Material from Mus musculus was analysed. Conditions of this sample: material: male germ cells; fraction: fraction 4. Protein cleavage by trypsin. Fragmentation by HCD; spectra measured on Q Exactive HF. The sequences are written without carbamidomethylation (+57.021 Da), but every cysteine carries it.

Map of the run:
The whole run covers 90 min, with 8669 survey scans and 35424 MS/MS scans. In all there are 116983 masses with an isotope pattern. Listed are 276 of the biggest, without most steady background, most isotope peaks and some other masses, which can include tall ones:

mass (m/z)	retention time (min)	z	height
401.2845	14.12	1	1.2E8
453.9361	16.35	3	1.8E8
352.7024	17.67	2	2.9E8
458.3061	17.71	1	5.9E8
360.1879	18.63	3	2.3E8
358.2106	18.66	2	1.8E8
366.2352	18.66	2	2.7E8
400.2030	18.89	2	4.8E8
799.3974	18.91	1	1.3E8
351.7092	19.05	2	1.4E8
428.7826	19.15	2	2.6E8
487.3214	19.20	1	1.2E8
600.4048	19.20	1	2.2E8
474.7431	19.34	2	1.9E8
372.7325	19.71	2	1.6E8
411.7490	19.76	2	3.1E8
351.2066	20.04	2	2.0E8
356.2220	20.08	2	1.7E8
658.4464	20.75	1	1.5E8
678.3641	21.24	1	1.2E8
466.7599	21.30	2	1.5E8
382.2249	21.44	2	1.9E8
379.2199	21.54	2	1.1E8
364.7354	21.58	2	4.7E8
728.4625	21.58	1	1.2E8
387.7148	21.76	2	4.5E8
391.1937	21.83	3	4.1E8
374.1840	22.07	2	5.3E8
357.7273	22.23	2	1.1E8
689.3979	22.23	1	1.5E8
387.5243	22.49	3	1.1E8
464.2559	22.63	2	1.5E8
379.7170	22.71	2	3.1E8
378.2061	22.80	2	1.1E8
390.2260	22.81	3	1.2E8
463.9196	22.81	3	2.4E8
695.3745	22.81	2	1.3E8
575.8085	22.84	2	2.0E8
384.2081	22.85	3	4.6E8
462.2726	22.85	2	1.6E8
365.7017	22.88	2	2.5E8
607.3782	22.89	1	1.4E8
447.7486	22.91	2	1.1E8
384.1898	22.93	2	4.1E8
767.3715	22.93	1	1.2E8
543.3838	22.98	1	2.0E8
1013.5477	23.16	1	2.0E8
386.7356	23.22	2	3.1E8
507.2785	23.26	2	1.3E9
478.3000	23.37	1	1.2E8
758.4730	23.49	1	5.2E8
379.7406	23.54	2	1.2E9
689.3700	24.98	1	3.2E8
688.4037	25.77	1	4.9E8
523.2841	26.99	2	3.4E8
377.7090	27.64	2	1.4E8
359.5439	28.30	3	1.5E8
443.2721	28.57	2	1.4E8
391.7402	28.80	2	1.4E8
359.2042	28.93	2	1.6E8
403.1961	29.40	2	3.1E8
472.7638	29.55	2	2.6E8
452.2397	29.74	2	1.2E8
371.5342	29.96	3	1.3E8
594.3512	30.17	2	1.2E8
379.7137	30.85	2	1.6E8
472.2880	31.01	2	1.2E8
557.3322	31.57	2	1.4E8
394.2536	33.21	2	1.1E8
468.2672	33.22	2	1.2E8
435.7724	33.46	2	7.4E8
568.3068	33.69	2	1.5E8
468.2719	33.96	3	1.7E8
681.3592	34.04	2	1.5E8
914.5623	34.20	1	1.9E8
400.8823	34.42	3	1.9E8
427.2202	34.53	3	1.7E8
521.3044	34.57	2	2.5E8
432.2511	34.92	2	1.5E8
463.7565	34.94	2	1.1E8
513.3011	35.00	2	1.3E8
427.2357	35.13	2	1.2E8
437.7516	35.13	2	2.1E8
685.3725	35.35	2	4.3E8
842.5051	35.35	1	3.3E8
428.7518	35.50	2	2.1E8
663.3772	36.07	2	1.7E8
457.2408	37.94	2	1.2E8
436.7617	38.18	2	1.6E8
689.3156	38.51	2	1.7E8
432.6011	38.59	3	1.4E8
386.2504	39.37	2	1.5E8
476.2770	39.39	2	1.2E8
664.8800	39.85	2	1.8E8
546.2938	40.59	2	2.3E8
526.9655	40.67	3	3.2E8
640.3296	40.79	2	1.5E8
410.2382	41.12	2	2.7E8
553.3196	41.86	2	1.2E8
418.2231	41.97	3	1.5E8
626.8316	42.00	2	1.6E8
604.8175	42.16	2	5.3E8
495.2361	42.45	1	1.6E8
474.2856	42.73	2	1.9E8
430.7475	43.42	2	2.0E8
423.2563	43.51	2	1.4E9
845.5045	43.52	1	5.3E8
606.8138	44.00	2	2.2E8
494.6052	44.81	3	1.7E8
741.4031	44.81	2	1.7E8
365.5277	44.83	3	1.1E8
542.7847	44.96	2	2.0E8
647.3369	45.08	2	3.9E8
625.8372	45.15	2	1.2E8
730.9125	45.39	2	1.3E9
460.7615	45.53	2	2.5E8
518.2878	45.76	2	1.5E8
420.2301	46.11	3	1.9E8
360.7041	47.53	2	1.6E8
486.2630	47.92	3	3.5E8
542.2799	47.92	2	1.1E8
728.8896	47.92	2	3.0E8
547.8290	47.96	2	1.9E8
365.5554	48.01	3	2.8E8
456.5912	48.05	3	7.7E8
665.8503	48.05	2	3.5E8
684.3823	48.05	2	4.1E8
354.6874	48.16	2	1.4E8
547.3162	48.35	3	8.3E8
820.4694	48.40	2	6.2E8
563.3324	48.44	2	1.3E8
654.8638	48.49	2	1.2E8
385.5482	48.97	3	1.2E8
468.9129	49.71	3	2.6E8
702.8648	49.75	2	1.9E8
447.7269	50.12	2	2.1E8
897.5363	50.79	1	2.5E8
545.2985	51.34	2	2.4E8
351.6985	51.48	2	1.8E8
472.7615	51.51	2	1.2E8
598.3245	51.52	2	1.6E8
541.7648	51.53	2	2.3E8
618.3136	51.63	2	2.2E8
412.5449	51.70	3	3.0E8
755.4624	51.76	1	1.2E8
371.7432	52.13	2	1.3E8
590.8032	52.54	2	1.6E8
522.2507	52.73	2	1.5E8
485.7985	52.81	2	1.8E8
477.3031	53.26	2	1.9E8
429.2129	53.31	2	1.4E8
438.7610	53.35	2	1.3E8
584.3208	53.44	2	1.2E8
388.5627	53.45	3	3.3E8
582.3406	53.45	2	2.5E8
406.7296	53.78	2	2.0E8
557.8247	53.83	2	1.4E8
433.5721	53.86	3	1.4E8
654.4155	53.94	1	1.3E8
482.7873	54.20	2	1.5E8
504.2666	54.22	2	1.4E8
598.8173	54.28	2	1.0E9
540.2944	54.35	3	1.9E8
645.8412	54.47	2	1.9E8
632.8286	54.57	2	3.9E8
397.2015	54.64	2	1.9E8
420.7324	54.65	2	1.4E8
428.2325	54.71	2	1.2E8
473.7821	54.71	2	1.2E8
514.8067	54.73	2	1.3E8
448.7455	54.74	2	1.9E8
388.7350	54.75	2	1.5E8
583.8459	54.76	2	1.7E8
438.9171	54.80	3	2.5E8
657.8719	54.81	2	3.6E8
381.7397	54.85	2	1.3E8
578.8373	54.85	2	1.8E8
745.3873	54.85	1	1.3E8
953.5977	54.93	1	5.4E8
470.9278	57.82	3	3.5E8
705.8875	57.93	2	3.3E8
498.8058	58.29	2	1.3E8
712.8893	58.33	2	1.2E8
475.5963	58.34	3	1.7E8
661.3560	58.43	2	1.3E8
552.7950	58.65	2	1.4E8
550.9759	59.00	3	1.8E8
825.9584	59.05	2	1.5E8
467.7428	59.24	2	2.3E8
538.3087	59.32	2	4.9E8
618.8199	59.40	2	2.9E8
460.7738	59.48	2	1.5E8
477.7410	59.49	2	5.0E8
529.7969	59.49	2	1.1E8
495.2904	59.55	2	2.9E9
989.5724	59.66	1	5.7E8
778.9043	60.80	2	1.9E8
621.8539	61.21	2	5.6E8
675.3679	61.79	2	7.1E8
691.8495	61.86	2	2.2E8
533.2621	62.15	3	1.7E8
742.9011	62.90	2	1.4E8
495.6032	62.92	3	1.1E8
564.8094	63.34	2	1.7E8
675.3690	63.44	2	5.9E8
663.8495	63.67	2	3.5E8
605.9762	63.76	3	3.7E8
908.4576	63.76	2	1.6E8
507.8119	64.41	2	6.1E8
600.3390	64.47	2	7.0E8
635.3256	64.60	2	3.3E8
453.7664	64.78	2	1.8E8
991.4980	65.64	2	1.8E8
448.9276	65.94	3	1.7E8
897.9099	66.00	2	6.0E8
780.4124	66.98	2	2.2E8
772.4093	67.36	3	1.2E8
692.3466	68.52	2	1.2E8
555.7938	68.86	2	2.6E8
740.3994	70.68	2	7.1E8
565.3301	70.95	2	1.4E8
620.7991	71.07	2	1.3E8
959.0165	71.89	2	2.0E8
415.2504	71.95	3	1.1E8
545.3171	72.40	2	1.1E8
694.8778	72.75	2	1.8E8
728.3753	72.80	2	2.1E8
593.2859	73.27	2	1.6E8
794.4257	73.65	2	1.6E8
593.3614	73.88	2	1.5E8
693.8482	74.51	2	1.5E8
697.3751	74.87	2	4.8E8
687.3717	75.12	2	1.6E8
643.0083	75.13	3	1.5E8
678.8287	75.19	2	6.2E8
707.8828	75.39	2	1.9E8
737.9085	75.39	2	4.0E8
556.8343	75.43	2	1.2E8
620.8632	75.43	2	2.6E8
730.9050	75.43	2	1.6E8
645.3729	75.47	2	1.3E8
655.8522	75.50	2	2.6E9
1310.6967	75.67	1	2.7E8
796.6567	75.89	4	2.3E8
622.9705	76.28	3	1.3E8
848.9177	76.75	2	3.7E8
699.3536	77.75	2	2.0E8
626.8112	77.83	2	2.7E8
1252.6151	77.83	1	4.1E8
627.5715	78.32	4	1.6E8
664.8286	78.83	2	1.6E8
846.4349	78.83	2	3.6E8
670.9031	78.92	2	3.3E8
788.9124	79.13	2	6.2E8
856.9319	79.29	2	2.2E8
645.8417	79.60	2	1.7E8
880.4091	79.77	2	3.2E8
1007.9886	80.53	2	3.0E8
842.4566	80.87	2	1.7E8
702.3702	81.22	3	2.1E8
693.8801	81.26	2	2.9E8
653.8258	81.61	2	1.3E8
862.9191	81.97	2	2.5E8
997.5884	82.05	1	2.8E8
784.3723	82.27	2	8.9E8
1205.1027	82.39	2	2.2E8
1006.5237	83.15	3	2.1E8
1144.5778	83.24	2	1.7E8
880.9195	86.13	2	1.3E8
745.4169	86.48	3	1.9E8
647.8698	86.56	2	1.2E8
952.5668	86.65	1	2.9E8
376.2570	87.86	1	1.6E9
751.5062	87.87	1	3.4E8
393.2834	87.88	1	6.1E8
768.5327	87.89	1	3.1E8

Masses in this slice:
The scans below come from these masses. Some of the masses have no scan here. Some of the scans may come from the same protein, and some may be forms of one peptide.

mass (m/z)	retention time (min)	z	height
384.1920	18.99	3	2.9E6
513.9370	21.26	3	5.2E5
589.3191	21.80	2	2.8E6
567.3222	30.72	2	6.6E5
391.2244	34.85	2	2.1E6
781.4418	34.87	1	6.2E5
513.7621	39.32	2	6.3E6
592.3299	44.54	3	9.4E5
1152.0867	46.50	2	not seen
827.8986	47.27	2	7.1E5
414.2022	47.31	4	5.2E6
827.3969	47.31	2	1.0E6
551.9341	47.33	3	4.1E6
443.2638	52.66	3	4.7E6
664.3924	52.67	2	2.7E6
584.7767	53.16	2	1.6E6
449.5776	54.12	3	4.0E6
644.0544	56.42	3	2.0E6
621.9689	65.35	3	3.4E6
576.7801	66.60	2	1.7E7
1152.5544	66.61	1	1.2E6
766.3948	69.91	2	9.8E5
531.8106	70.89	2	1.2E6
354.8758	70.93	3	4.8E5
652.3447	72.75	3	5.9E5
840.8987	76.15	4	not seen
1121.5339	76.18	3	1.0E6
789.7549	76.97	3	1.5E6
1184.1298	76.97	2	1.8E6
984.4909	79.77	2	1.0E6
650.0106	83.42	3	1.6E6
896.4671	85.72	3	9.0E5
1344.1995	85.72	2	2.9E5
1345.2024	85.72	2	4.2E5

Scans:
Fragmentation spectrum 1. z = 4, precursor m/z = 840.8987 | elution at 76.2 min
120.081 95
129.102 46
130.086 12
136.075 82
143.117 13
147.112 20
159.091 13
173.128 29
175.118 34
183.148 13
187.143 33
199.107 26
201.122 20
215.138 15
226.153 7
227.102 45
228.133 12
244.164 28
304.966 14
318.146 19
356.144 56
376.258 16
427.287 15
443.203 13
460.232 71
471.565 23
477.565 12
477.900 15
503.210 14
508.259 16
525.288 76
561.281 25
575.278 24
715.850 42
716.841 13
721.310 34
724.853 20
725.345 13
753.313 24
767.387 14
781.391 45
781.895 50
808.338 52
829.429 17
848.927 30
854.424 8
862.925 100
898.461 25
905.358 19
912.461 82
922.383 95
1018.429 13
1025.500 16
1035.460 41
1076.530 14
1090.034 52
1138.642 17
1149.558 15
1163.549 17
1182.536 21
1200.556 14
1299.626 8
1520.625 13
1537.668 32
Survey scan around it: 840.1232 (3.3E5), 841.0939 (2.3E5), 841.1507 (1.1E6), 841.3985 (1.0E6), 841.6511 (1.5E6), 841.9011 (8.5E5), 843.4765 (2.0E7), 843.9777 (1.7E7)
Proposed sequence: RRPDHPEFNPTTLYVPEEFLNSCTPGMR - high
Protein: DNA mismatch repair protein Msh6 (Msh6, P54276)
Assigned peaks: F immonium at 120.08; Y immonium at 136.08; y1 at 175.12; int TL-28 at 187.14; int PT at 199.11; int TL at 215.14; int PE at 227.10; int LN at 228.13; int PEE at 356.14; y4-17 at 443.20; y4 at 460.23; int PEEF at 503.21; b4-17 at 508.26; b4 at 525.29; y5 at 561.28; b9^2 at 575.28; b12-18^2 at 715.85; y6 at 721.31; b12^2 at 724.85; b13^2 at 781.39; b13^2 iso1 at 781.90; y7 at 808.34; b14^2 at 862.93; y8-17 at 905.36; b15^2 at 912.46; y8 at 922.38; y9-17 at 1018.43; b17^2 at 1025.50; y9 at 1035.46; b18^2 at 1090.03; b9 at 1149.56; b19^2 at 1163.55; y10 at 1182.54; y13 at 1537.67

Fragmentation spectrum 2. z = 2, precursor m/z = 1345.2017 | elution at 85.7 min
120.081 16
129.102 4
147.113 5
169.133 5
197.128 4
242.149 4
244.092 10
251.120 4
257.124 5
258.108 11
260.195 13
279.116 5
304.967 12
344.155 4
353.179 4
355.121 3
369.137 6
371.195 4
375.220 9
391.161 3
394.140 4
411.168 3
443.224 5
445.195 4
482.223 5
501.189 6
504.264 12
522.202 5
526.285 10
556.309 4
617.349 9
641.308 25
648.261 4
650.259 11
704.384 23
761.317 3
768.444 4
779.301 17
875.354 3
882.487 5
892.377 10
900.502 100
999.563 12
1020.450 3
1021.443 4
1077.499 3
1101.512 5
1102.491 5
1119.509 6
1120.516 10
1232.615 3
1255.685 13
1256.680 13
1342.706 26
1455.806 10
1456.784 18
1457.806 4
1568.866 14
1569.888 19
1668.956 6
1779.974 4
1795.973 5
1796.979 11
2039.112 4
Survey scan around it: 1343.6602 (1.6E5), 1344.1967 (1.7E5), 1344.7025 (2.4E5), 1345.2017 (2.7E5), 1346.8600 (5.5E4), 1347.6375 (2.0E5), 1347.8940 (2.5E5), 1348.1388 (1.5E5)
Proposed sequence: MFDQQEIQVLISGAQVPVSLEDLK as its M+2 isotope - fairly high
Protein: Ubiquitin-protein ligase E3C (Ube3c, Q80U95)
Assigned peaks: F immonium at 120.08; y1-18 at 129.10; y1 at 147.11; int VP-28 at 169.13; int VP at 197.13; int IQ at 242.15; int DQ at 244.09; a2 at 251.12; int QQ at 257.12; int QE at 258.11; y2 at 260.20; b2 at 279.12; int SGAQ at 344.16; y3 at 375.22; int FDQ at 391.16; b3 at 394.14; int DQQE at 501.19; y4 at 504.26; b4 at 522.20; int PVSLE at 526.29; y5 at 617.35; int PVSLED at 641.31; b5 at 650.26; y6 at 704.38; b6 at 779.30; b7-17 at 875.35; y8-18 at 882.49; b7 at 892.38; y8 at 900.50; y9 at 999.56; b8 at 1020.45; b9-18 at 1101.51; b9-17 at 1102.49; b9 at 1119.51; b9 iso1 at 1120.52; b10 at 1232.62; y12 at 1255.69; y12 iso1 at 1256.68; y13 at 1342.71; y14 at 1455.81; y15 at 1568.87

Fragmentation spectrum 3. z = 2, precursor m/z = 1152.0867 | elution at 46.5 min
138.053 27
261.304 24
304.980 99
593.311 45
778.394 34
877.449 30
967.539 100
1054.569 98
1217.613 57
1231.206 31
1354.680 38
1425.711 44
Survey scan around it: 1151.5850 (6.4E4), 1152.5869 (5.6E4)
Proposed sequence: LNDHLANVAHYSPPATNLQAR as its M+1 isotope - fairly high
Protein: 2-oxoadipate dehydrogenase complex component E1 (Dhtkd1, A2ATU0)
Assigned peaks: b5 at 593.31; b7 at 778.39; b8 at 877.45; y9 at 967.54; y10 at 1054.57; y11 at 1217.61; y12 at 1354.68; y13 at 1425.71

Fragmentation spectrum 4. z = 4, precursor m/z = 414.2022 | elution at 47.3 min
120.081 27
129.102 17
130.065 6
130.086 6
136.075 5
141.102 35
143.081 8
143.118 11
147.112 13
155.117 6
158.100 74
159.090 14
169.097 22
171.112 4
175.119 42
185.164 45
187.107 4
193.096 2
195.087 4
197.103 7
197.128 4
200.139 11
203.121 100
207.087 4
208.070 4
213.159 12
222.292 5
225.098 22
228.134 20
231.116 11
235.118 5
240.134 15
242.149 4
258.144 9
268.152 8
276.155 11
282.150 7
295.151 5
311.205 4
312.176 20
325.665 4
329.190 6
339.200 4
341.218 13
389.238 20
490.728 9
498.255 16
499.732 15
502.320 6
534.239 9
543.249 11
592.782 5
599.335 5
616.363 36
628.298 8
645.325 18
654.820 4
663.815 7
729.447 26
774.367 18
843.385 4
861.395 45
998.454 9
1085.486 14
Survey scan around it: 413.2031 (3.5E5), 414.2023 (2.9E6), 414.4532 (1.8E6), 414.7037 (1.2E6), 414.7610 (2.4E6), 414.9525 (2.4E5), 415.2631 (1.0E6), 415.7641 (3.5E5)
Proposed sequence: MVPAAVSHSEFWHR - high
Protein: BSD domain-containing protein 1 (Bsdc1, Q80Y55)
Assigned peaks: F immonium at 120.08; int PA-28 at 141.10; int AA at 143.08; int AV-28 at 143.12; W immonium at 159.09; int PA at 169.10; int AV at 171.11; y1 at 175.12; int VS at 187.11; int SH-28 at 197.10; int VP at 197.13; a2 at 203.12; int SH-18 at 207.09; int SH at 225.10; b2 at 231.12; int PAA at 240.13; int AAV at 242.15; int AVS at 258.14; y2-17 at 295.15; y2 at 312.18; int VPAA at 339.20; y7-18^2 at 490.73; y3 at 498.26; y7^2 at 499.73; y8-18^2 at 534.24; y8^2 at 543.25; y9^2 at 592.78; y10^2 at 628.30; y4 at 645.33; y11-18^2 at 654.82; y11^2 at 663.82; y5 at 774.37; y6-18 at 843.39; y6 at 861.40; y7 at 998.45; y8 at 1085.49

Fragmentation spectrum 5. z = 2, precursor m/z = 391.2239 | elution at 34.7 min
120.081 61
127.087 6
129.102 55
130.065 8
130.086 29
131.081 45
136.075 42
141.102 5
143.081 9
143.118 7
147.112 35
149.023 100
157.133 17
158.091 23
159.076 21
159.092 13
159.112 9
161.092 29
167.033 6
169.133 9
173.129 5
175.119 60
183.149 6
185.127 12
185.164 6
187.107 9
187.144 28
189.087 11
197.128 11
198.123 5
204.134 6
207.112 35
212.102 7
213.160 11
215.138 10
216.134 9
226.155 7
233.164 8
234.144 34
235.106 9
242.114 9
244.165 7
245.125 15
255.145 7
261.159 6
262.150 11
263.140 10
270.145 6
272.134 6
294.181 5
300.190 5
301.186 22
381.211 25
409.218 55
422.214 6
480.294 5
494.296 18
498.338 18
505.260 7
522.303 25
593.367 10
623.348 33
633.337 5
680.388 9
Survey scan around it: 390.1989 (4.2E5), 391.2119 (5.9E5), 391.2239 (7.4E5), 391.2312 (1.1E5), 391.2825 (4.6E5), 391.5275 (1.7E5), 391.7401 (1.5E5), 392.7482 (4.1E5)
Proposed sequence: TSVLFSK - high
Protein: Peregrin (Brpf1, B2RRD7)
Assigned peaks: F immonium at 120.08; y1-18 at 129.10; y1-17 at 130.09; y1 at 147.11; a2 at 161.09; b2 at 189.09; y2-18 at 216.13; y2 at 234.14; b3-18 at 270.15; int SVL at 300.19; y3 at 381.21; y4 at 494.30; y5 at 593.37

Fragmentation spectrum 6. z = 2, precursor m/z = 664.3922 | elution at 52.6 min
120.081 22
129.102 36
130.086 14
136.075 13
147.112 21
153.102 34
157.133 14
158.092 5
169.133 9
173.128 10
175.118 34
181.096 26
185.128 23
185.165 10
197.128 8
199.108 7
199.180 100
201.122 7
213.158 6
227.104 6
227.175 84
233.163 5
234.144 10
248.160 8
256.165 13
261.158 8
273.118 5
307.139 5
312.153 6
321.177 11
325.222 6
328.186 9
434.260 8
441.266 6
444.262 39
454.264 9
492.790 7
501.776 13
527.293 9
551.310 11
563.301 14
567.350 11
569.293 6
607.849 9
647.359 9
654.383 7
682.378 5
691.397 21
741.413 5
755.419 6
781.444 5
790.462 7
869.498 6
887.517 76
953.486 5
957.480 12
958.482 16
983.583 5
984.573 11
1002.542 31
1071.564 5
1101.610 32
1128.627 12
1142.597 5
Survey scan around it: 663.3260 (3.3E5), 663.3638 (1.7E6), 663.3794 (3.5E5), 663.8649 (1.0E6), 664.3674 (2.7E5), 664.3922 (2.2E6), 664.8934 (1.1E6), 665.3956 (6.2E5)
Proposed sequence: LLVDPVKEISSK - high
Protein: Double-strand-break repair protein rad21-like protein 1 (Rad21l1, A2AU37)
Assigned peaks: y1-18 at 129.10; y1-17 at 130.09; y1 at 147.11; int PV-28 at 169.13; int IS-28 at 173.13; int LV-28 at 185.17; int PV at 197.13; a2 at 199.18; int IS at 201.12; int LV at 213.16; b2 at 227.18; y2 at 234.14; int VDP at 312.15; y3 at 321.18; int PVK at 325.22; int LVD at 328.19; y4 at 434.26; b4 at 441.27; y8^2 at 444.26; int PVKE at 454.26; y9^2 at 501.78; y10^2 at 551.31; y5 at 563.30; int PVKEI at 567.35; y11^2 at 607.85; int PVKEIS at 654.38; y6 at 691.40; y7 at 790.46; y8-18 at 869.50; y8 at 887.52; y9 at 1002.54; y10 at 1101.61

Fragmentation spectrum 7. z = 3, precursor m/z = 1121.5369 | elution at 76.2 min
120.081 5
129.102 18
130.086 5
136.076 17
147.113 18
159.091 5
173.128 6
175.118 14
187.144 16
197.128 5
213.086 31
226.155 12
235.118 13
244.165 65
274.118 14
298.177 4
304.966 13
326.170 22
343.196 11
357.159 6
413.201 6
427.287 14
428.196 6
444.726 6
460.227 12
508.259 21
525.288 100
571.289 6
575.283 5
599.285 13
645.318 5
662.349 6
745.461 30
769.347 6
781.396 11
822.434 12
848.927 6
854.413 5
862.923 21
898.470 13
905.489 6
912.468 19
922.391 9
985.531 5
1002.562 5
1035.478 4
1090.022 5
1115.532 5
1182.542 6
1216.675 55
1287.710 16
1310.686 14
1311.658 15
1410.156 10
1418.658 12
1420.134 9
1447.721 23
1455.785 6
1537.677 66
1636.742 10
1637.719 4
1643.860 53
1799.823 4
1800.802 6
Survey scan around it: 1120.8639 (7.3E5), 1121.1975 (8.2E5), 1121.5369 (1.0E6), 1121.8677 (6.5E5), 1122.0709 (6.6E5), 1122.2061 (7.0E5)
Proposed sequence: RRPDHPEFNPTTLYVPEEFLNSCTPGMR as its M+2 isotope - fairly high
Protein: DNA mismatch repair protein Msh6 (Msh6, P54276)
Assigned peaks: F immonium at 120.08; Y immonium at 136.08; y1 at 175.12; int VP at 197.13; int PD at 213.09; int HP at 235.12; int VPE at 326.17; b7^2 at 444.73; y4 at 460.23; b4-17 at 508.26; b4 at 525.29; b9^2 at 575.28; b5-17 at 645.32; b5 at 662.35; y13^2 at 769.35; b13^2 at 781.40; b14-17^2 at 854.41; b14^2 at 862.92; b15^2 at 912.47; y8 at 922.39; y9 at 1035.48; b18^2 at 1090.02; y10 at 1182.54; b22-18^2 at 1311.66; y24-17^2 at 1410.16; y24^2 at 1418.66; y13 at 1537.68; y14 at 1636.74; y15 at 1799.82

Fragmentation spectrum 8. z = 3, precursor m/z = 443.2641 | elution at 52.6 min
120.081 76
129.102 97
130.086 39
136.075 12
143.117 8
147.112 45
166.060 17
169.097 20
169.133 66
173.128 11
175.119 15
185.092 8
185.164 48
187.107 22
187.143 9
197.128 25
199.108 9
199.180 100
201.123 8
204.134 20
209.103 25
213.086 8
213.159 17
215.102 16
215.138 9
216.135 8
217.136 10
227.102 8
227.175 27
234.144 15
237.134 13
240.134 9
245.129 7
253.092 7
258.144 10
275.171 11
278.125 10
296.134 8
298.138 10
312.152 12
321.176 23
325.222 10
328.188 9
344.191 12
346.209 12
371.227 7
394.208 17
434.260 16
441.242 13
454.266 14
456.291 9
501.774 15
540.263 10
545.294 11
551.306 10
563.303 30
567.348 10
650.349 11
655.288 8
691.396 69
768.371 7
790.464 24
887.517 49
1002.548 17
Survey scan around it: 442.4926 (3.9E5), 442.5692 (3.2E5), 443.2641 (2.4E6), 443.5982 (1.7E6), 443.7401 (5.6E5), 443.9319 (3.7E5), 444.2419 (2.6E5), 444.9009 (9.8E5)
Same neutral mass as scan 6, at another charge and at about the same time. The peaks in common include scan 6's y4, y5, y6, y7, y8, y9, y9^2 and y10^2.
Proposed sequence: LLVDPVKEISSK - high
Protein: Double-strand-break repair protein rad21-like protein 1 (Rad21l1, A2AU37)
Assigned peaks: y1-18 at 129.10; y1-17 at 130.09; y1 at 147.11; a2 at 199.18; y2-18 at 216.14; b2 at 227.18; y2 at 234.14; int VDP at 312.15; y3 at 321.18; int PVK at 325.22; int LVD at 328.19; int KEI at 371.23; y4 at 434.26; int PVKE at 454.27; y9^2 at 501.77; y5-18 at 545.29; y10^2 at 551.31; y5 at 563.30; int PVKEI at 567.35; y6 at 691.40; y7 at 790.46; y8 at 887.52; y9 at 1002.55

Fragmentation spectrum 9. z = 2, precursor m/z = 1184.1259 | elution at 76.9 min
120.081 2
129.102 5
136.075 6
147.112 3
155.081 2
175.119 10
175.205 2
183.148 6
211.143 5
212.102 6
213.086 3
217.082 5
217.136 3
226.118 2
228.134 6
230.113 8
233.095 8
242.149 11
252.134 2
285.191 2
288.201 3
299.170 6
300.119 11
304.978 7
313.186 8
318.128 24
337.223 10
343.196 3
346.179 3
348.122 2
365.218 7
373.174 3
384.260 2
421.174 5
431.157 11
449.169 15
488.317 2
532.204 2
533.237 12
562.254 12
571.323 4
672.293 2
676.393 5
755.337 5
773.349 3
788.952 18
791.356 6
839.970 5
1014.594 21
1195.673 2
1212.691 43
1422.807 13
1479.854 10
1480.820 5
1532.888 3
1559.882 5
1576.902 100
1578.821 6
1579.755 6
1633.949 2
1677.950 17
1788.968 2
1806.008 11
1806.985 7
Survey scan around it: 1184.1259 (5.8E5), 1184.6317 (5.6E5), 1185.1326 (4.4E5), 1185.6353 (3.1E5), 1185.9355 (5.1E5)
Proposed sequence: TDTMIQTPGPLPTPQLTSTVLR - high
Protein: Cohesin subunit SA-1 (Stag1, Q9D3E6)
Assigned peaks: int PG at 155.08; y1 at 175.12; int PL-28 at 183.15; int PL at 211.14; int QT-18 at 212.10; b2 at 217.08; int PQ at 226.12; int QT at 230.11; int TM at 233.10; int IQ at 242.15; int PGP at 252.13; y2 at 288.20; b3-18 at 300.12; b3 at 318.13; int IQT at 343.20; int TMI at 346.18; int DTM at 348.12; int PGPL at 365.22; a4 at 421.17; b4-18 at 431.16; b4 at 449.17; y4 at 488.32; b5 at 562.25; b6-18 at 672.29; y6 at 676.39; b7-18 at 773.35; y15^2 at 788.95; b7 at 791.36; y9 at 1014.59; y11-17 at 1195.67; y11 at 1212.69; y13 at 1422.81; y14 at 1479.85; y15-17 at 1559.88; y15 at 1576.90; y16 at 1677.95; y17-17 at 1788.97; y17 at 1806.01

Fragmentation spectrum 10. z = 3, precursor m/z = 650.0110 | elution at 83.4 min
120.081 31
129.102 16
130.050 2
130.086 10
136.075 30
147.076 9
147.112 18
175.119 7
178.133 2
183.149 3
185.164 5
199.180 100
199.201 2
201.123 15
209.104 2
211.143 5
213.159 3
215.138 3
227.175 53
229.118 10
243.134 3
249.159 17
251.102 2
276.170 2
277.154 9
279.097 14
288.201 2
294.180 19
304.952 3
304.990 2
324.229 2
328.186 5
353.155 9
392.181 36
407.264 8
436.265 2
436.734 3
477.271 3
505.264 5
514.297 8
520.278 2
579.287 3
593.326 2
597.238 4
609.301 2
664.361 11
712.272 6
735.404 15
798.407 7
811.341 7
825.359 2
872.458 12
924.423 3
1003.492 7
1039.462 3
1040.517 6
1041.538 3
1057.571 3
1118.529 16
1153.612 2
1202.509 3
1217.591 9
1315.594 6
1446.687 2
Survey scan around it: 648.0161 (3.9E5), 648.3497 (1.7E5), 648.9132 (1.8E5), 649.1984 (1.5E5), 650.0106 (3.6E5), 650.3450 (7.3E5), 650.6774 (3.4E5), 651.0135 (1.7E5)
Proposed sequence: LIIYDIVDMHAAADIFK - high
Protein: Cohesin subunit SA-1 (Stag1, Q9D3E6)
Assigned peaks: F immonium at 120.08; y1-18 at 129.10; y1-17 at 130.09; Y immonium at 136.08; y1 at 147.11; int IV-28 at 185.16; a2 at 199.18; int DI-28 at 201.12; int HA at 209.10; int IV at 213.16; b2 at 227.18; int DI at 229.12; int YD-28 at 251.10; y2-18 at 276.17; y2-17 at 277.15; int YD at 279.10; y2 at 294.18; int DIV at 328.19; int IYD at 392.18; y3 at 407.26; y8^2 at 436.73; y4-17 at 505.26; y5 at 593.33; y11^2 at 609.30; y6 at 664.36; y7 at 735.40; y8 at 872.46; y9 at 1003.49; y10 at 1118.53; y11 at 1217.59

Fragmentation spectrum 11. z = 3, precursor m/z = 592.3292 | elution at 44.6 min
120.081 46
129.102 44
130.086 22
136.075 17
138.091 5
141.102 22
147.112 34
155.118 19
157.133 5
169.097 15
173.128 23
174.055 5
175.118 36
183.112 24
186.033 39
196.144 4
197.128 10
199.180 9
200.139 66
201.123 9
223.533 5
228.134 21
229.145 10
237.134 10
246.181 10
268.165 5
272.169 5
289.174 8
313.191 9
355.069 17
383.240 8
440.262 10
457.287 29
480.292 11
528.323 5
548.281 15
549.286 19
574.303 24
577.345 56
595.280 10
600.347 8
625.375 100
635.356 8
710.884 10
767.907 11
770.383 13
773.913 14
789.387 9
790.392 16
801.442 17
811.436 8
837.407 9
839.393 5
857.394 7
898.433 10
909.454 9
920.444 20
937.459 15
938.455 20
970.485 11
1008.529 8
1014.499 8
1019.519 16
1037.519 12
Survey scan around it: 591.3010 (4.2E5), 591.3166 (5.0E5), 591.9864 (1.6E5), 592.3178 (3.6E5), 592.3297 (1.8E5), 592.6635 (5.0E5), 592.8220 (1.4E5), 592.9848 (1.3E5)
Proposed sequence: LDQTHLETVIPAPGKR - high
Protein: DNA/RNA-binding protein KIN17 (Kin, Q8K339)
Assigned peaks: y1 at 175.12; a2 at 201.12; y4^2 at 229.15; y6^2 at 313.19; y4-17 at 440.26; y4 at 457.29; y5 at 528.32; b5 at 595.28; y6 at 625.38; b7 at 837.41; b8-18 at 920.44; b8 at 938.46; b9-18 at 1019.52; b9 at 1037.52

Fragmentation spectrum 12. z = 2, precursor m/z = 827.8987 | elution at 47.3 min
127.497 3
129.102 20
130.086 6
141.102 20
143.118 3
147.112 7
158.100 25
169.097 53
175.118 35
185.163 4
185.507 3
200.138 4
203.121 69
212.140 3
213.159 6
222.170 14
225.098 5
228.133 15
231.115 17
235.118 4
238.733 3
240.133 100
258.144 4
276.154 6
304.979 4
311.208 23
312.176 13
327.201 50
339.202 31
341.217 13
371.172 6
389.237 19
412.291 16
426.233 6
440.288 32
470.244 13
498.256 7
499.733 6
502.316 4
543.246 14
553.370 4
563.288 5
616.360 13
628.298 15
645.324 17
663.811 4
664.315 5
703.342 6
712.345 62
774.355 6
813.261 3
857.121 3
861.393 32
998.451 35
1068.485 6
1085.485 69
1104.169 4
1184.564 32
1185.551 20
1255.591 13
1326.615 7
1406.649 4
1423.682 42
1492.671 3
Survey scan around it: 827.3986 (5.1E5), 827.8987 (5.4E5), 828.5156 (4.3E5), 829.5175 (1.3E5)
Proposed sequence: MVPAAVSHSEFWHR as its M+1 isotope - high
Protein: BSD domain-containing protein 1 (Bsdc1, Q80Y55)
Assigned peaks: int PA-28 at 141.10; int PA at 169.10; y1 at 175.12; a2 at 203.12; int SH at 225.10; b2 at 231.12; int PAA at 240.13; int AVS at 258.14; y2 at 312.18; int VPAA at 339.20; int PAAVS at 426.23; b5 at 470.24; y3 at 498.26; y7^2 at 499.73; y8^2 at 543.25; int PAAVSH at 563.29; y10^2 at 628.30; y4 at 645.32; y11^2 at 663.81; y11^2 iso1 at 664.32; y12-18^2 at 703.34; y12^2 at 712.35; y5 at 774.36; y6 at 861.39; y7 at 998.45; y8 at 1085.49; y9 at 1184.56; y10 at 1255.59; y11 at 1326.62; y12-17 at 1406.65; y12 at 1423.68

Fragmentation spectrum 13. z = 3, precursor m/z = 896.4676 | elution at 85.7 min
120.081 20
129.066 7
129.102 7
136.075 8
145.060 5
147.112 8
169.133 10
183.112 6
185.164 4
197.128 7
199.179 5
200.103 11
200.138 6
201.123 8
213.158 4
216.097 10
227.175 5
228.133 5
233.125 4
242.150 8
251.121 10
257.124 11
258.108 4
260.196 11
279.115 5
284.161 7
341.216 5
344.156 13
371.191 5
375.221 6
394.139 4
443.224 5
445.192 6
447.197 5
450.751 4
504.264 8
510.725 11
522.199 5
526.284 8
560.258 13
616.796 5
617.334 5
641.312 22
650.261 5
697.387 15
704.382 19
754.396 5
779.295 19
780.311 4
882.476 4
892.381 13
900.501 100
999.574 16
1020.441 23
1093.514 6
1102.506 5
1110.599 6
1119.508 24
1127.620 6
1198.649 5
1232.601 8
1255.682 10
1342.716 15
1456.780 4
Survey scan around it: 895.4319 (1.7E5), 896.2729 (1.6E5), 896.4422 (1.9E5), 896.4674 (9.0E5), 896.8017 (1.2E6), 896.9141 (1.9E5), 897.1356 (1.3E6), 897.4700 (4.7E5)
Proposed sequence: MFDQQEIQVLISGAQVPVSLEDLK - high
Protein: Ubiquitin-protein ligase E3C (Ube3c, Q80U95)
Assigned peaks: F immonium at 120.08; int GA at 129.07; y1-18 at 129.10; int SG at 145.06; y1 at 147.11; int VP-28 at 169.13; int IS-18 at 183.11; int VL-28 at 185.16; int VP at 197.13; int LI-28 at 199.18; int AQ at 200.10; int QV-28 at 200.14; int IS at 201.12; int VL at 213.16; int SGA at 216.10; int LI at 227.18; int QV at 228.13; int IQ at 242.15; a2 at 251.12; int QQ at 257.12; int QE at 258.11; y2 at 260.20; b2 at 279.12; int PVS at 284.16; int IQV at 341.22; int SGAQ at 344.16; int QEI at 371.19; y3 at 375.22; b3 at 394.14; int SLED at 445.19; y8^2 at 450.75; y4 at 504.26; b4 at 522.20; int PVSLE at 526.28; int PVSLED at 641.31; b5 at 650.26; y6 at 704.38; b6 at 779.30; y8-18 at 882.48; b7 at 892.38; y8 at 900.50; y9 at 999.57; b8 at 1020.44; y10-17 at 1110.60; b9 at 1119.51; y10 at 1127.62; y11 at 1198.65; b10 at 1232.60; y12 at 1255.68; y13 at 1342.72

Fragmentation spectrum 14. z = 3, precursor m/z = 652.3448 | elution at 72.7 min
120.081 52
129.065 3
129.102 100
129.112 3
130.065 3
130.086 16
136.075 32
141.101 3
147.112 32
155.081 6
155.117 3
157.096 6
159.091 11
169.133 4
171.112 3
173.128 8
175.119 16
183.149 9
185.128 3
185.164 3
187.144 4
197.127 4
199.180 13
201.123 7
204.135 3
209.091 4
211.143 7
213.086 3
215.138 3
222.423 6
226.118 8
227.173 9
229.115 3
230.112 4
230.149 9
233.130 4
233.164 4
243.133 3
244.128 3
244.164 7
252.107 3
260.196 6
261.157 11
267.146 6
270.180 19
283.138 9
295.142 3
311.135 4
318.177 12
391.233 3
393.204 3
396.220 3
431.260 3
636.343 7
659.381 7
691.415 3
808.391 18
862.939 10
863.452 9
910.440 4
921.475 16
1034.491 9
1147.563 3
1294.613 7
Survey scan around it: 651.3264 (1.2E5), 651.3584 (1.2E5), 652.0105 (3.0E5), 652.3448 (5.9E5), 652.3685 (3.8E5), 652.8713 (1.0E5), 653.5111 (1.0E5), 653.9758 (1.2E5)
Proposed sequence: TKYEDLRLEDLFIGNK as its M+1 isotope - fairly high
Protein: Nucleoside diphosphate kinase homolog 7 (Nme7, Q9QXL8)
Assigned peaks: F immonium at 120.08; y1-18 at 129.10; R immonium at 129.11; y1-17 at 130.09; Y immonium at 136.08; y1 at 147.11; b2 at 230.15; y2-17 at 244.13; y2 at 261.16; y3 at 318.18; y4 at 431.26; y11^2 at 659.38; y6 at 691.42; y14^2 at 862.94

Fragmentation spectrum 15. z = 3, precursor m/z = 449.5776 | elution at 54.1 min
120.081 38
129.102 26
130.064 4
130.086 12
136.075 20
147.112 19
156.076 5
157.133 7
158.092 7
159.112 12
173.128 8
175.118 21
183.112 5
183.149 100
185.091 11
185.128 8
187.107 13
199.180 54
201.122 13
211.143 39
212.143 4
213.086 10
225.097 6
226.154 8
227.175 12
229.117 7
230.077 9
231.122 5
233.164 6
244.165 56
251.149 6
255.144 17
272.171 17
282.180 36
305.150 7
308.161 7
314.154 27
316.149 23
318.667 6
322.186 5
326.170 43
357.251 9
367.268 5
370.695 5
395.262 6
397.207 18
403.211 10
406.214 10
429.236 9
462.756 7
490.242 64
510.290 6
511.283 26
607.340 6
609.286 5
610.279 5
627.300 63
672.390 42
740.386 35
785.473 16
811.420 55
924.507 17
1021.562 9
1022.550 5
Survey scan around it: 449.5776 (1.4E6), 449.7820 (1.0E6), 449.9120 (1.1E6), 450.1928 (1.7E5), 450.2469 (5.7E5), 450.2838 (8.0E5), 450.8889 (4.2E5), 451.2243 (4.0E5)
Proposed sequence: PLDPLALHSMPR - high
Protein: E3 SUMO-protein ligase PIAS4 (Pias4, Q9JM05)
Assigned peaks: int LA-28 at 157.13; y1-17 at 158.09; y1 at 175.12; a2 at 183.15; int DP-28 at 185.09; int LA at 185.13; int LD-28 at 201.12; b2 at 211.14; int DP at 213.09; int HS at 225.10; int LD at 229.12; int LH at 251.15; y2-17 at 255.14; y2 at 272.17; int PLA at 282.18; y5-18^2 at 305.15; b3-18 at 308.16; y5^2 at 314.15; int ALH at 322.19; b3 at 326.17; y6^2 at 370.70; int PLAL at 395.26; y7-18^2 at 397.21; y3 at 403.21; y7^2 at 406.21; y8^2 at 462.76; y4 at 490.24; y9^2 at 511.28; b6 at 607.34; y5-18 at 609.29; y5-17 at 610.28; y5 at 627.30; y6 at 740.39; y7 at 811.42; y8 at 924.51; y9 at 1021.56

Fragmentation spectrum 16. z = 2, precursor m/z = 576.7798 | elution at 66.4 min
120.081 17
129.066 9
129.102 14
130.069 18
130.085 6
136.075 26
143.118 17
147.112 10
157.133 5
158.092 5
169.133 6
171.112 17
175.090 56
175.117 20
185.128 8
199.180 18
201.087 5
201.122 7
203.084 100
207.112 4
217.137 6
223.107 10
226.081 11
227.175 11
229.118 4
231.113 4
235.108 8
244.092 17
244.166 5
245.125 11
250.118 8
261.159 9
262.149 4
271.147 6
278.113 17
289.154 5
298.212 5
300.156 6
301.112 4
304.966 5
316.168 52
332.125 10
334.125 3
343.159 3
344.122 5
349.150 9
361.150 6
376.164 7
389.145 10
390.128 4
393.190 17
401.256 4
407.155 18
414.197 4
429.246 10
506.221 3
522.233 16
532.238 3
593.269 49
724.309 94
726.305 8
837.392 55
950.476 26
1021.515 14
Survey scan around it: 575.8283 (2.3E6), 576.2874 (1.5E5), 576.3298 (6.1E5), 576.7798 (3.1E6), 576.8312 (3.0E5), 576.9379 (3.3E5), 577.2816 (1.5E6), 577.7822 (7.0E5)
Proposed sequence: MALLMAEMSR - high
Protein: Vinculin (Vcl, Q64727)
Assigned peaks: int AL-28 at 157.13; y1-17 at 158.09; a2 at 175.09; y1 at 175.12; int AL at 185.13; int LL-28 at 199.18; int AE at 201.09; b2 at 203.08; int LL at 227.18; y2-17 at 245.13; y2 at 262.15; int ALL at 298.21; b3 at 316.17; int MAE at 332.13; y3-17 at 376.16; y3 at 393.19; y4 at 522.23; y5 at 593.27; y6 at 724.31; y7 at 837.39; y8 at 950.48; y9 at 1021.52

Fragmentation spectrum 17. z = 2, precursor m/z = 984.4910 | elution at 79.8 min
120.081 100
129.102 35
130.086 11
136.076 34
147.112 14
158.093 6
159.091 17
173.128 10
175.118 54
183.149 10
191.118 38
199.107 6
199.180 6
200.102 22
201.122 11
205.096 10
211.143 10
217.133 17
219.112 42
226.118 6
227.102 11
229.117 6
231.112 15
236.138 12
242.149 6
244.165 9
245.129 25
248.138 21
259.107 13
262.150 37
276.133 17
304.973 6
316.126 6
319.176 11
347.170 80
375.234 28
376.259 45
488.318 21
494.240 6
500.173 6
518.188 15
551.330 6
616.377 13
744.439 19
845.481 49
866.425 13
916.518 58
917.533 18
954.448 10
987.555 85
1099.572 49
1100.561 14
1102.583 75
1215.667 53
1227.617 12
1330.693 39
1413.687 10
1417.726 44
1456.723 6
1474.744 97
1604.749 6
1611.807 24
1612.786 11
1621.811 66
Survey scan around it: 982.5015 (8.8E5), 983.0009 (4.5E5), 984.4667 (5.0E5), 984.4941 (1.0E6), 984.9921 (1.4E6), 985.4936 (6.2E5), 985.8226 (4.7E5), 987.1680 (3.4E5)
Proposed sequence: FAQFGSDLDAATQQLLSR - high
Protein: ATP synthase F(1) complex subunit alpha, mitochondrial (Atp5f1a, Q03265)
Assigned peaks: F immonium at 120.08; y1-17 at 158.09; int LS-28 at 173.13; y1 at 175.12; a2 at 191.12; int AQ at 200.10; int LS at 201.12; int FG at 205.10; b2 at 219.11; int DL at 229.12; int QL at 242.15; int QF-28 at 248.14; y2 at 262.15; int QF at 276.13; a3 at 319.18; b3 at 347.17; y3 at 375.23; y4 at 488.32; b4 at 494.24; y5 at 616.38; y6 at 744.44; y7 at 845.48; y8 at 916.52; y9 at 987.56; y10 at 1102.58; y11 at 1215.67; y12 at 1330.69; y13 at 1417.73; y14-18 at 1456.72; y14 at 1474.74; y15 at 1621.81

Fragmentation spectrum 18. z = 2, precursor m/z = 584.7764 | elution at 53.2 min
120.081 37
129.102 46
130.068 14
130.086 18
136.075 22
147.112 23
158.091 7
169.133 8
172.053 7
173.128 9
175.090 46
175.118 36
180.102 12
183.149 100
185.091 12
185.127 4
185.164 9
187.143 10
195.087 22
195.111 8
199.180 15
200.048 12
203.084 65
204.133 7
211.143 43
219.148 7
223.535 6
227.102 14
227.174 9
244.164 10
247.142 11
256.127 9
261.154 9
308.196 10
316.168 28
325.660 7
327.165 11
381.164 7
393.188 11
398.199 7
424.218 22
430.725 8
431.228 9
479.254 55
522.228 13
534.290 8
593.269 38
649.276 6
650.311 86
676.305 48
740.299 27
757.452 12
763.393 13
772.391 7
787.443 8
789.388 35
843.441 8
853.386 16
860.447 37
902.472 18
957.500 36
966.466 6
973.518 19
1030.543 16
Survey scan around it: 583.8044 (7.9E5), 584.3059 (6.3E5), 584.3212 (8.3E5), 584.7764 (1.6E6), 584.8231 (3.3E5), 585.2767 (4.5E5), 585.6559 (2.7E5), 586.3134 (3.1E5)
Compared with scan 16, this peptide measures about 15.99 Da heavier. Recurring here: scan 16's b2, b3, y1, y3, y4 and y5. Moved by the same mass: scan 16's y6 to 740.30, y7 to 853.39, y8 to 966.47.
Proposed sequence: MALLM(ox)AEMSR - high
Protein: Vinculin (Vcl, Q64727)
Assigned peaks: y1-17 at 158.09; a2 at 175.09; y1 at 175.12; b2 at 203.08; b3 at 316.17; y3 at 393.19; y4 at 522.23; y5 at 593.27; y6-64 at 676.31; y6 at 740.30; y7-64 at 789.39; y7 at 853.39; y8-64 at 902.47; y8 at 966.47

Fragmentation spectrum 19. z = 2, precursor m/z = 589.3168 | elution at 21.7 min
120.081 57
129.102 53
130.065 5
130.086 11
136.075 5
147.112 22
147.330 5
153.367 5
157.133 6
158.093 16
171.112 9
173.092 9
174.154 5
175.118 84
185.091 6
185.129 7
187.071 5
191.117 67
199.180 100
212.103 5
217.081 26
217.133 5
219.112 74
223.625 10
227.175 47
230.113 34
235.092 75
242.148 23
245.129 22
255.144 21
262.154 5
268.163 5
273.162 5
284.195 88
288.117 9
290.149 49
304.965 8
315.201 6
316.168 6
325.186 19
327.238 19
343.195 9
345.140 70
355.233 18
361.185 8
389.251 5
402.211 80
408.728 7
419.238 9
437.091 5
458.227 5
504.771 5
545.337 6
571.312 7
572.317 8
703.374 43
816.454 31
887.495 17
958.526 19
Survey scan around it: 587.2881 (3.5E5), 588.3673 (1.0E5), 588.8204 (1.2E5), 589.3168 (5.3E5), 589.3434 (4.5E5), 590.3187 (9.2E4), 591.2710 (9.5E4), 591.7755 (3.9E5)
Proposed sequence: AFAAIGEQNKK as its M+1 isotope - fairly high
Protein: Protein lin-28 homolog B (Lin28b, Q45KJ6)
Assigned peaks: F immonium at 120.08; y1-18 at 129.10; y1-17 at 130.09; y1 at 147.11; a2 at 191.12; b2 at 219.11; int AIG at 242.15; a3 at 262.15; b3 at 290.15; b4 at 361.19; y3 at 389.25; y7^2 at 408.73; y6 at 703.37; y7 at 816.45; y8 at 887.50; y9 at 958.53

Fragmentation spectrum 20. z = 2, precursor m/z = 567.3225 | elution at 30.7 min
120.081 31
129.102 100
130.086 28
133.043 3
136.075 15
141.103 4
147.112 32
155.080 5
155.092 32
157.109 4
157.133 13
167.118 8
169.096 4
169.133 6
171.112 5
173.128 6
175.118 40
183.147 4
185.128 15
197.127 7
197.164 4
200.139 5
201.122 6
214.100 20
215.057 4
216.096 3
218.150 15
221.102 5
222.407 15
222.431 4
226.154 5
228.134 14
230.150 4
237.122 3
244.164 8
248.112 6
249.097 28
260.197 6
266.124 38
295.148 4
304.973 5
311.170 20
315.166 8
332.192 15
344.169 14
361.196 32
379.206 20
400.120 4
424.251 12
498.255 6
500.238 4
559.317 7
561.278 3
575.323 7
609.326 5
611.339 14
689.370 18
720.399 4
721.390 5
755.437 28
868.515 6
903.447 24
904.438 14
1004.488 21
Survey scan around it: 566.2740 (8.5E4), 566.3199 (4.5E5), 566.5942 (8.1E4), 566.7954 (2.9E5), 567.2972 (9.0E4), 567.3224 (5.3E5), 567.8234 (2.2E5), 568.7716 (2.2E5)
Proposed sequence: HQLPVNINAK - high
Protein: Ankyrin repeat domain-containing protein SOWAHC (Sowahc, Q8C0J6)
Assigned peaks: y1-18 at 129.10; y1-17 at 130.09; y1 at 147.11; y2-18 at 200.14; y2-17 at 201.12; y2 at 218.15; b2-18 at 248.11; b2-17 at 249.10; b2 at 266.12; int PVN at 311.17; y3-17 at 315.17; y3 at 332.19; b3-18 at 361.20; b3 at 379.21; int LPVN at 424.25; y5 at 559.32; b5 at 575.32; b6 at 689.37; y7 at 755.44; y8 at 868.52
Probably mixed in: KTYEIWHR [z=2] - y1 at 175.12; b2 at 230.15; y3 at 498.26; y4 at 611.34; y6 at 903.45; y7 at 1004.49

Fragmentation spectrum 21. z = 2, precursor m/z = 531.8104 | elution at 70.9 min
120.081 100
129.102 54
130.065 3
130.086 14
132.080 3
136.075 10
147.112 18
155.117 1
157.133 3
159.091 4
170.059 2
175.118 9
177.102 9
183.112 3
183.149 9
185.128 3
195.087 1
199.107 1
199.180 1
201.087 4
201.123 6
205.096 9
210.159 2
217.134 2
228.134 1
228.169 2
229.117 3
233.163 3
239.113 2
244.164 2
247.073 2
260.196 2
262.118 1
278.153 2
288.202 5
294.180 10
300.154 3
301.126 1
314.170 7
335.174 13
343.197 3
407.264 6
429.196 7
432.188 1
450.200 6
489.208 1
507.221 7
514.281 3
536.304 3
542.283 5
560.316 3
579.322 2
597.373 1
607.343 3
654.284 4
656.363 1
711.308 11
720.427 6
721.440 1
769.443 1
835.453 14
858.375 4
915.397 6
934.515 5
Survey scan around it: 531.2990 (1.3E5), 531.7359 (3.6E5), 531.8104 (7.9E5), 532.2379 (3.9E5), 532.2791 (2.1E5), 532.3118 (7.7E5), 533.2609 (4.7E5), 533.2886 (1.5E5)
Proposed sequence: KVN(deam)LAELFK - high
Protein: Peroxiredoxin-5, mitochondrial (Prdx5, P99029)
Assigned peaks: F immonium at 120.08; y1-18 at 129.10; y1-17 at 130.09; y1 at 147.11; int LA-28 at 157.13; int LA at 185.13; int AE at 201.09; int N(deam)L-28 at 201.12; b2-18 at 210.16; b2 at 228.17; int N(deam)L at 229.12; y2 at 294.18; int N(deam)LA at 300.15; int LAE at 314.17; b3 at 343.20; y3 at 407.26; int N(deam)LAE at 429.20; y4 at 536.30; y5 at 607.34; b6 at 656.36; y6 at 720.43; b7 at 769.44; y7 at 835.45; y8 at 934.52

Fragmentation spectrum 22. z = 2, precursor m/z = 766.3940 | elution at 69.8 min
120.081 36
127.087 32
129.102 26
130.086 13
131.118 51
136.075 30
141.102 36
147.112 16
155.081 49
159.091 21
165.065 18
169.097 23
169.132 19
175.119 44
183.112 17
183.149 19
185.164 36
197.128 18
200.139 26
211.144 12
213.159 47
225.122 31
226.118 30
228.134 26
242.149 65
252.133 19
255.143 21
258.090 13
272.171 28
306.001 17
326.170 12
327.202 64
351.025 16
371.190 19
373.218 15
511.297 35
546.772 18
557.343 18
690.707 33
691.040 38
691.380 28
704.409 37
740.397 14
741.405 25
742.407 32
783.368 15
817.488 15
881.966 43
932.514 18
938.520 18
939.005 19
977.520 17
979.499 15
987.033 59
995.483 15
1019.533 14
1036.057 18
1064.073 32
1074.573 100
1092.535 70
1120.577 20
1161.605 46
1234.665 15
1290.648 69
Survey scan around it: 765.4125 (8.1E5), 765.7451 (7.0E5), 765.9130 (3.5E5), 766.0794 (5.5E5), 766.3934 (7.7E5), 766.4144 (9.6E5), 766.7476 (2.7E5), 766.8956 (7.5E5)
Proposed sequence: LQESPCIFALTPR - high
Protein: E3 SUMO-protein ligase PIAS4 (Pias4, Q9JM05)
Assigned peaks: F immonium at 120.08; y1 at 175.12; b2-17 at 225.12; b2 at 242.15; y2-17 at 255.14; y2 at 272.17; b3 at 371.19; y3 at 373.22; y5 at 557.34; y6 at 704.41; y7 at 817.49; y8 at 977.52; y9 at 1074.57; y10 at 1161.61; y11 at 1290.65

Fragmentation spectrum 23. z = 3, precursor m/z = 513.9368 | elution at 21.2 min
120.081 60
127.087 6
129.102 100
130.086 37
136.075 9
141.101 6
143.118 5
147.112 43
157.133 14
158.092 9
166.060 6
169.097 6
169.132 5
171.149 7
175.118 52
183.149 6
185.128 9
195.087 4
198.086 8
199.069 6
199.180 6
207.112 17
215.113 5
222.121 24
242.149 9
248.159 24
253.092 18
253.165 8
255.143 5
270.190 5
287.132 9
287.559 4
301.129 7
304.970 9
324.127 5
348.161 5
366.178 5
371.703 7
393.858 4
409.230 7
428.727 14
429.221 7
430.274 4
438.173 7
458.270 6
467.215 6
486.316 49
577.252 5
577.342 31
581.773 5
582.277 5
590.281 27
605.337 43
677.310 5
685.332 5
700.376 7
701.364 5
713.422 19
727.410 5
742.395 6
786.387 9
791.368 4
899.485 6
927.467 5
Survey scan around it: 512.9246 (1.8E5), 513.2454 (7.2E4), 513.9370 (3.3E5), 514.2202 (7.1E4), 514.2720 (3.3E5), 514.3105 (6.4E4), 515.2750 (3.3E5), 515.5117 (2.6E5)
Proposed sequence: RLTSFHNAHDLTK - high
Protein: Cohesin subunit SA-1 (Stag1, Q9D3E6)
Assigned peaks: F immonium at 120.08; b2-17^2 at 127.09; y1-18 at 129.10; y1-17 at 130.09; y1 at 147.11; y2 at 248.16; b2-17 at 253.17; b2 at 270.19; int AHD at 324.13; int HDL at 366.18; b6^2 at 371.70; b7^2 at 428.73; a4 at 430.27; int NAHD at 438.17; b4 at 458.27; a5 at 577.34; b10-17^2 at 581.77; b10-17^2 iso1 at 582.28; b10^2 at 590.28; b5 at 605.34; b6 at 742.40; a8 at 899.49; b8 at 927.47

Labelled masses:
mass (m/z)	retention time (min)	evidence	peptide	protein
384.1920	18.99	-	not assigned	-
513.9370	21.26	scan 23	RLTSFHNAHDLTK	Stag1
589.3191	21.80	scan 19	AFAAIGEQNKK as its M+1 isotope	Lin28b
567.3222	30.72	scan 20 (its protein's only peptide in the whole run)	HQLPVNINAK	Sowahc (rests on one peptide)
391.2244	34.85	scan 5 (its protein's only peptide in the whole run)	TSVLFSK	Brpf1 (rests on one peptide)
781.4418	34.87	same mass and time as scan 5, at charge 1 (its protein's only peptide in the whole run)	TSVLFSK	Brpf1 (rests on one peptide)
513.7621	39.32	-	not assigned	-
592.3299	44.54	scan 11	LDQTHLETVIPAPGKR	Kin
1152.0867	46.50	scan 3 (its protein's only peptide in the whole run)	LNDHLANVAHYSPPATNLQAR as its M+1 isotope	Dhtkd1 (rests on one peptide)
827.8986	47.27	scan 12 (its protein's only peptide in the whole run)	MVPAAVSHSEFWHR as its M+1 isotope	Bsdc1 (rests on one peptide)
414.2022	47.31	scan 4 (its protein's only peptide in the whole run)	MVPAAVSHSEFWHR	Bsdc1 (rests on one peptide)
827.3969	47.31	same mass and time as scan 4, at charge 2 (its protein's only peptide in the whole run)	MVPAAVSHSEFWHR	Bsdc1 (rests on one peptide)
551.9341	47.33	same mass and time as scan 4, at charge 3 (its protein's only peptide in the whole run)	MVPAAVSHSEFWHR	Bsdc1 (rests on one peptide)
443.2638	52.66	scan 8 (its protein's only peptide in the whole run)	LLVDPVKEISSK	Rad21l1 (rests on one peptide)
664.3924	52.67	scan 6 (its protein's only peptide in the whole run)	LLVDPVKEISSK	Rad21l1 (rests on one peptide)
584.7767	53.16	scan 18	MALLM(ox)AEMSR	Vcl
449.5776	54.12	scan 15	PLDPLALHSMPR	Pias4
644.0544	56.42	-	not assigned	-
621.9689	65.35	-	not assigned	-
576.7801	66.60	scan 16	MALLMAEMSR	Vcl
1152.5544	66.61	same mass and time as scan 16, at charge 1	MALLMAEMSR	Vcl
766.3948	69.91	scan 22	LQESPCIFALTPR	Pias4
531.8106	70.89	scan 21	KVN(deam)LAELFK	Prdx5
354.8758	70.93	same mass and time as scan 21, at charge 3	KVN(deam)LAELFK	Prdx5
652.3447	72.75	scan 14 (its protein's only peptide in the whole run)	TKYEDLRLEDLFIGNK as its M+1 isotope	Nme7 (rests on one peptide)
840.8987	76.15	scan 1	RRPDHPEFNPTTLYVPEEFLNSCTPGMR	Msh6
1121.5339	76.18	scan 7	RRPDHPEFNPTTLYVPEEFLNSCTPGMR as its M+2 isotope	Msh6
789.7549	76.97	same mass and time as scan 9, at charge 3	TDTMIQTPGPLPTPQLTSTVLR	Stag1
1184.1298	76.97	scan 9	TDTMIQTPGPLPTPQLTSTVLR	Stag1
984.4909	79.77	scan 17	FAQFGSDLDAATQQLLSR	Atp5f1a
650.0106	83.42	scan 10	LIIYDIVDMHAAADIFK	Stag1
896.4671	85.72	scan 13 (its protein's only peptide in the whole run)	MFDQQEIQVLISGAQVPVSLEDLK	Ube3c (rests on one peptide)
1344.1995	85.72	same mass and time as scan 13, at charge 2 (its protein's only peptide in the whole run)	MFDQQEIQVLISGAQVPVSLEDLK	Ube3c (rests on one peptide)
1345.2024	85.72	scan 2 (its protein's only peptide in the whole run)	MFDQQEIQVLISGAQVPVSLEDLK as its M+2 isotope	Ube3c (rests on one peptide)

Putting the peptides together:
- Scans 9, 10 and 23: 3 peptides of Cohesin subunit SA-1 (Stag1, Q9D3E6). These scans cover residues 697-709, 875-891 and 1102-1123 of its 1258 residues.
- Scans 15 and 22: 2 peptides of E3 SUMO-protein ligase PIAS4 (Pias4, Q9JM05). These scans cover residues 80-91 and 152-164 of its 507 residues.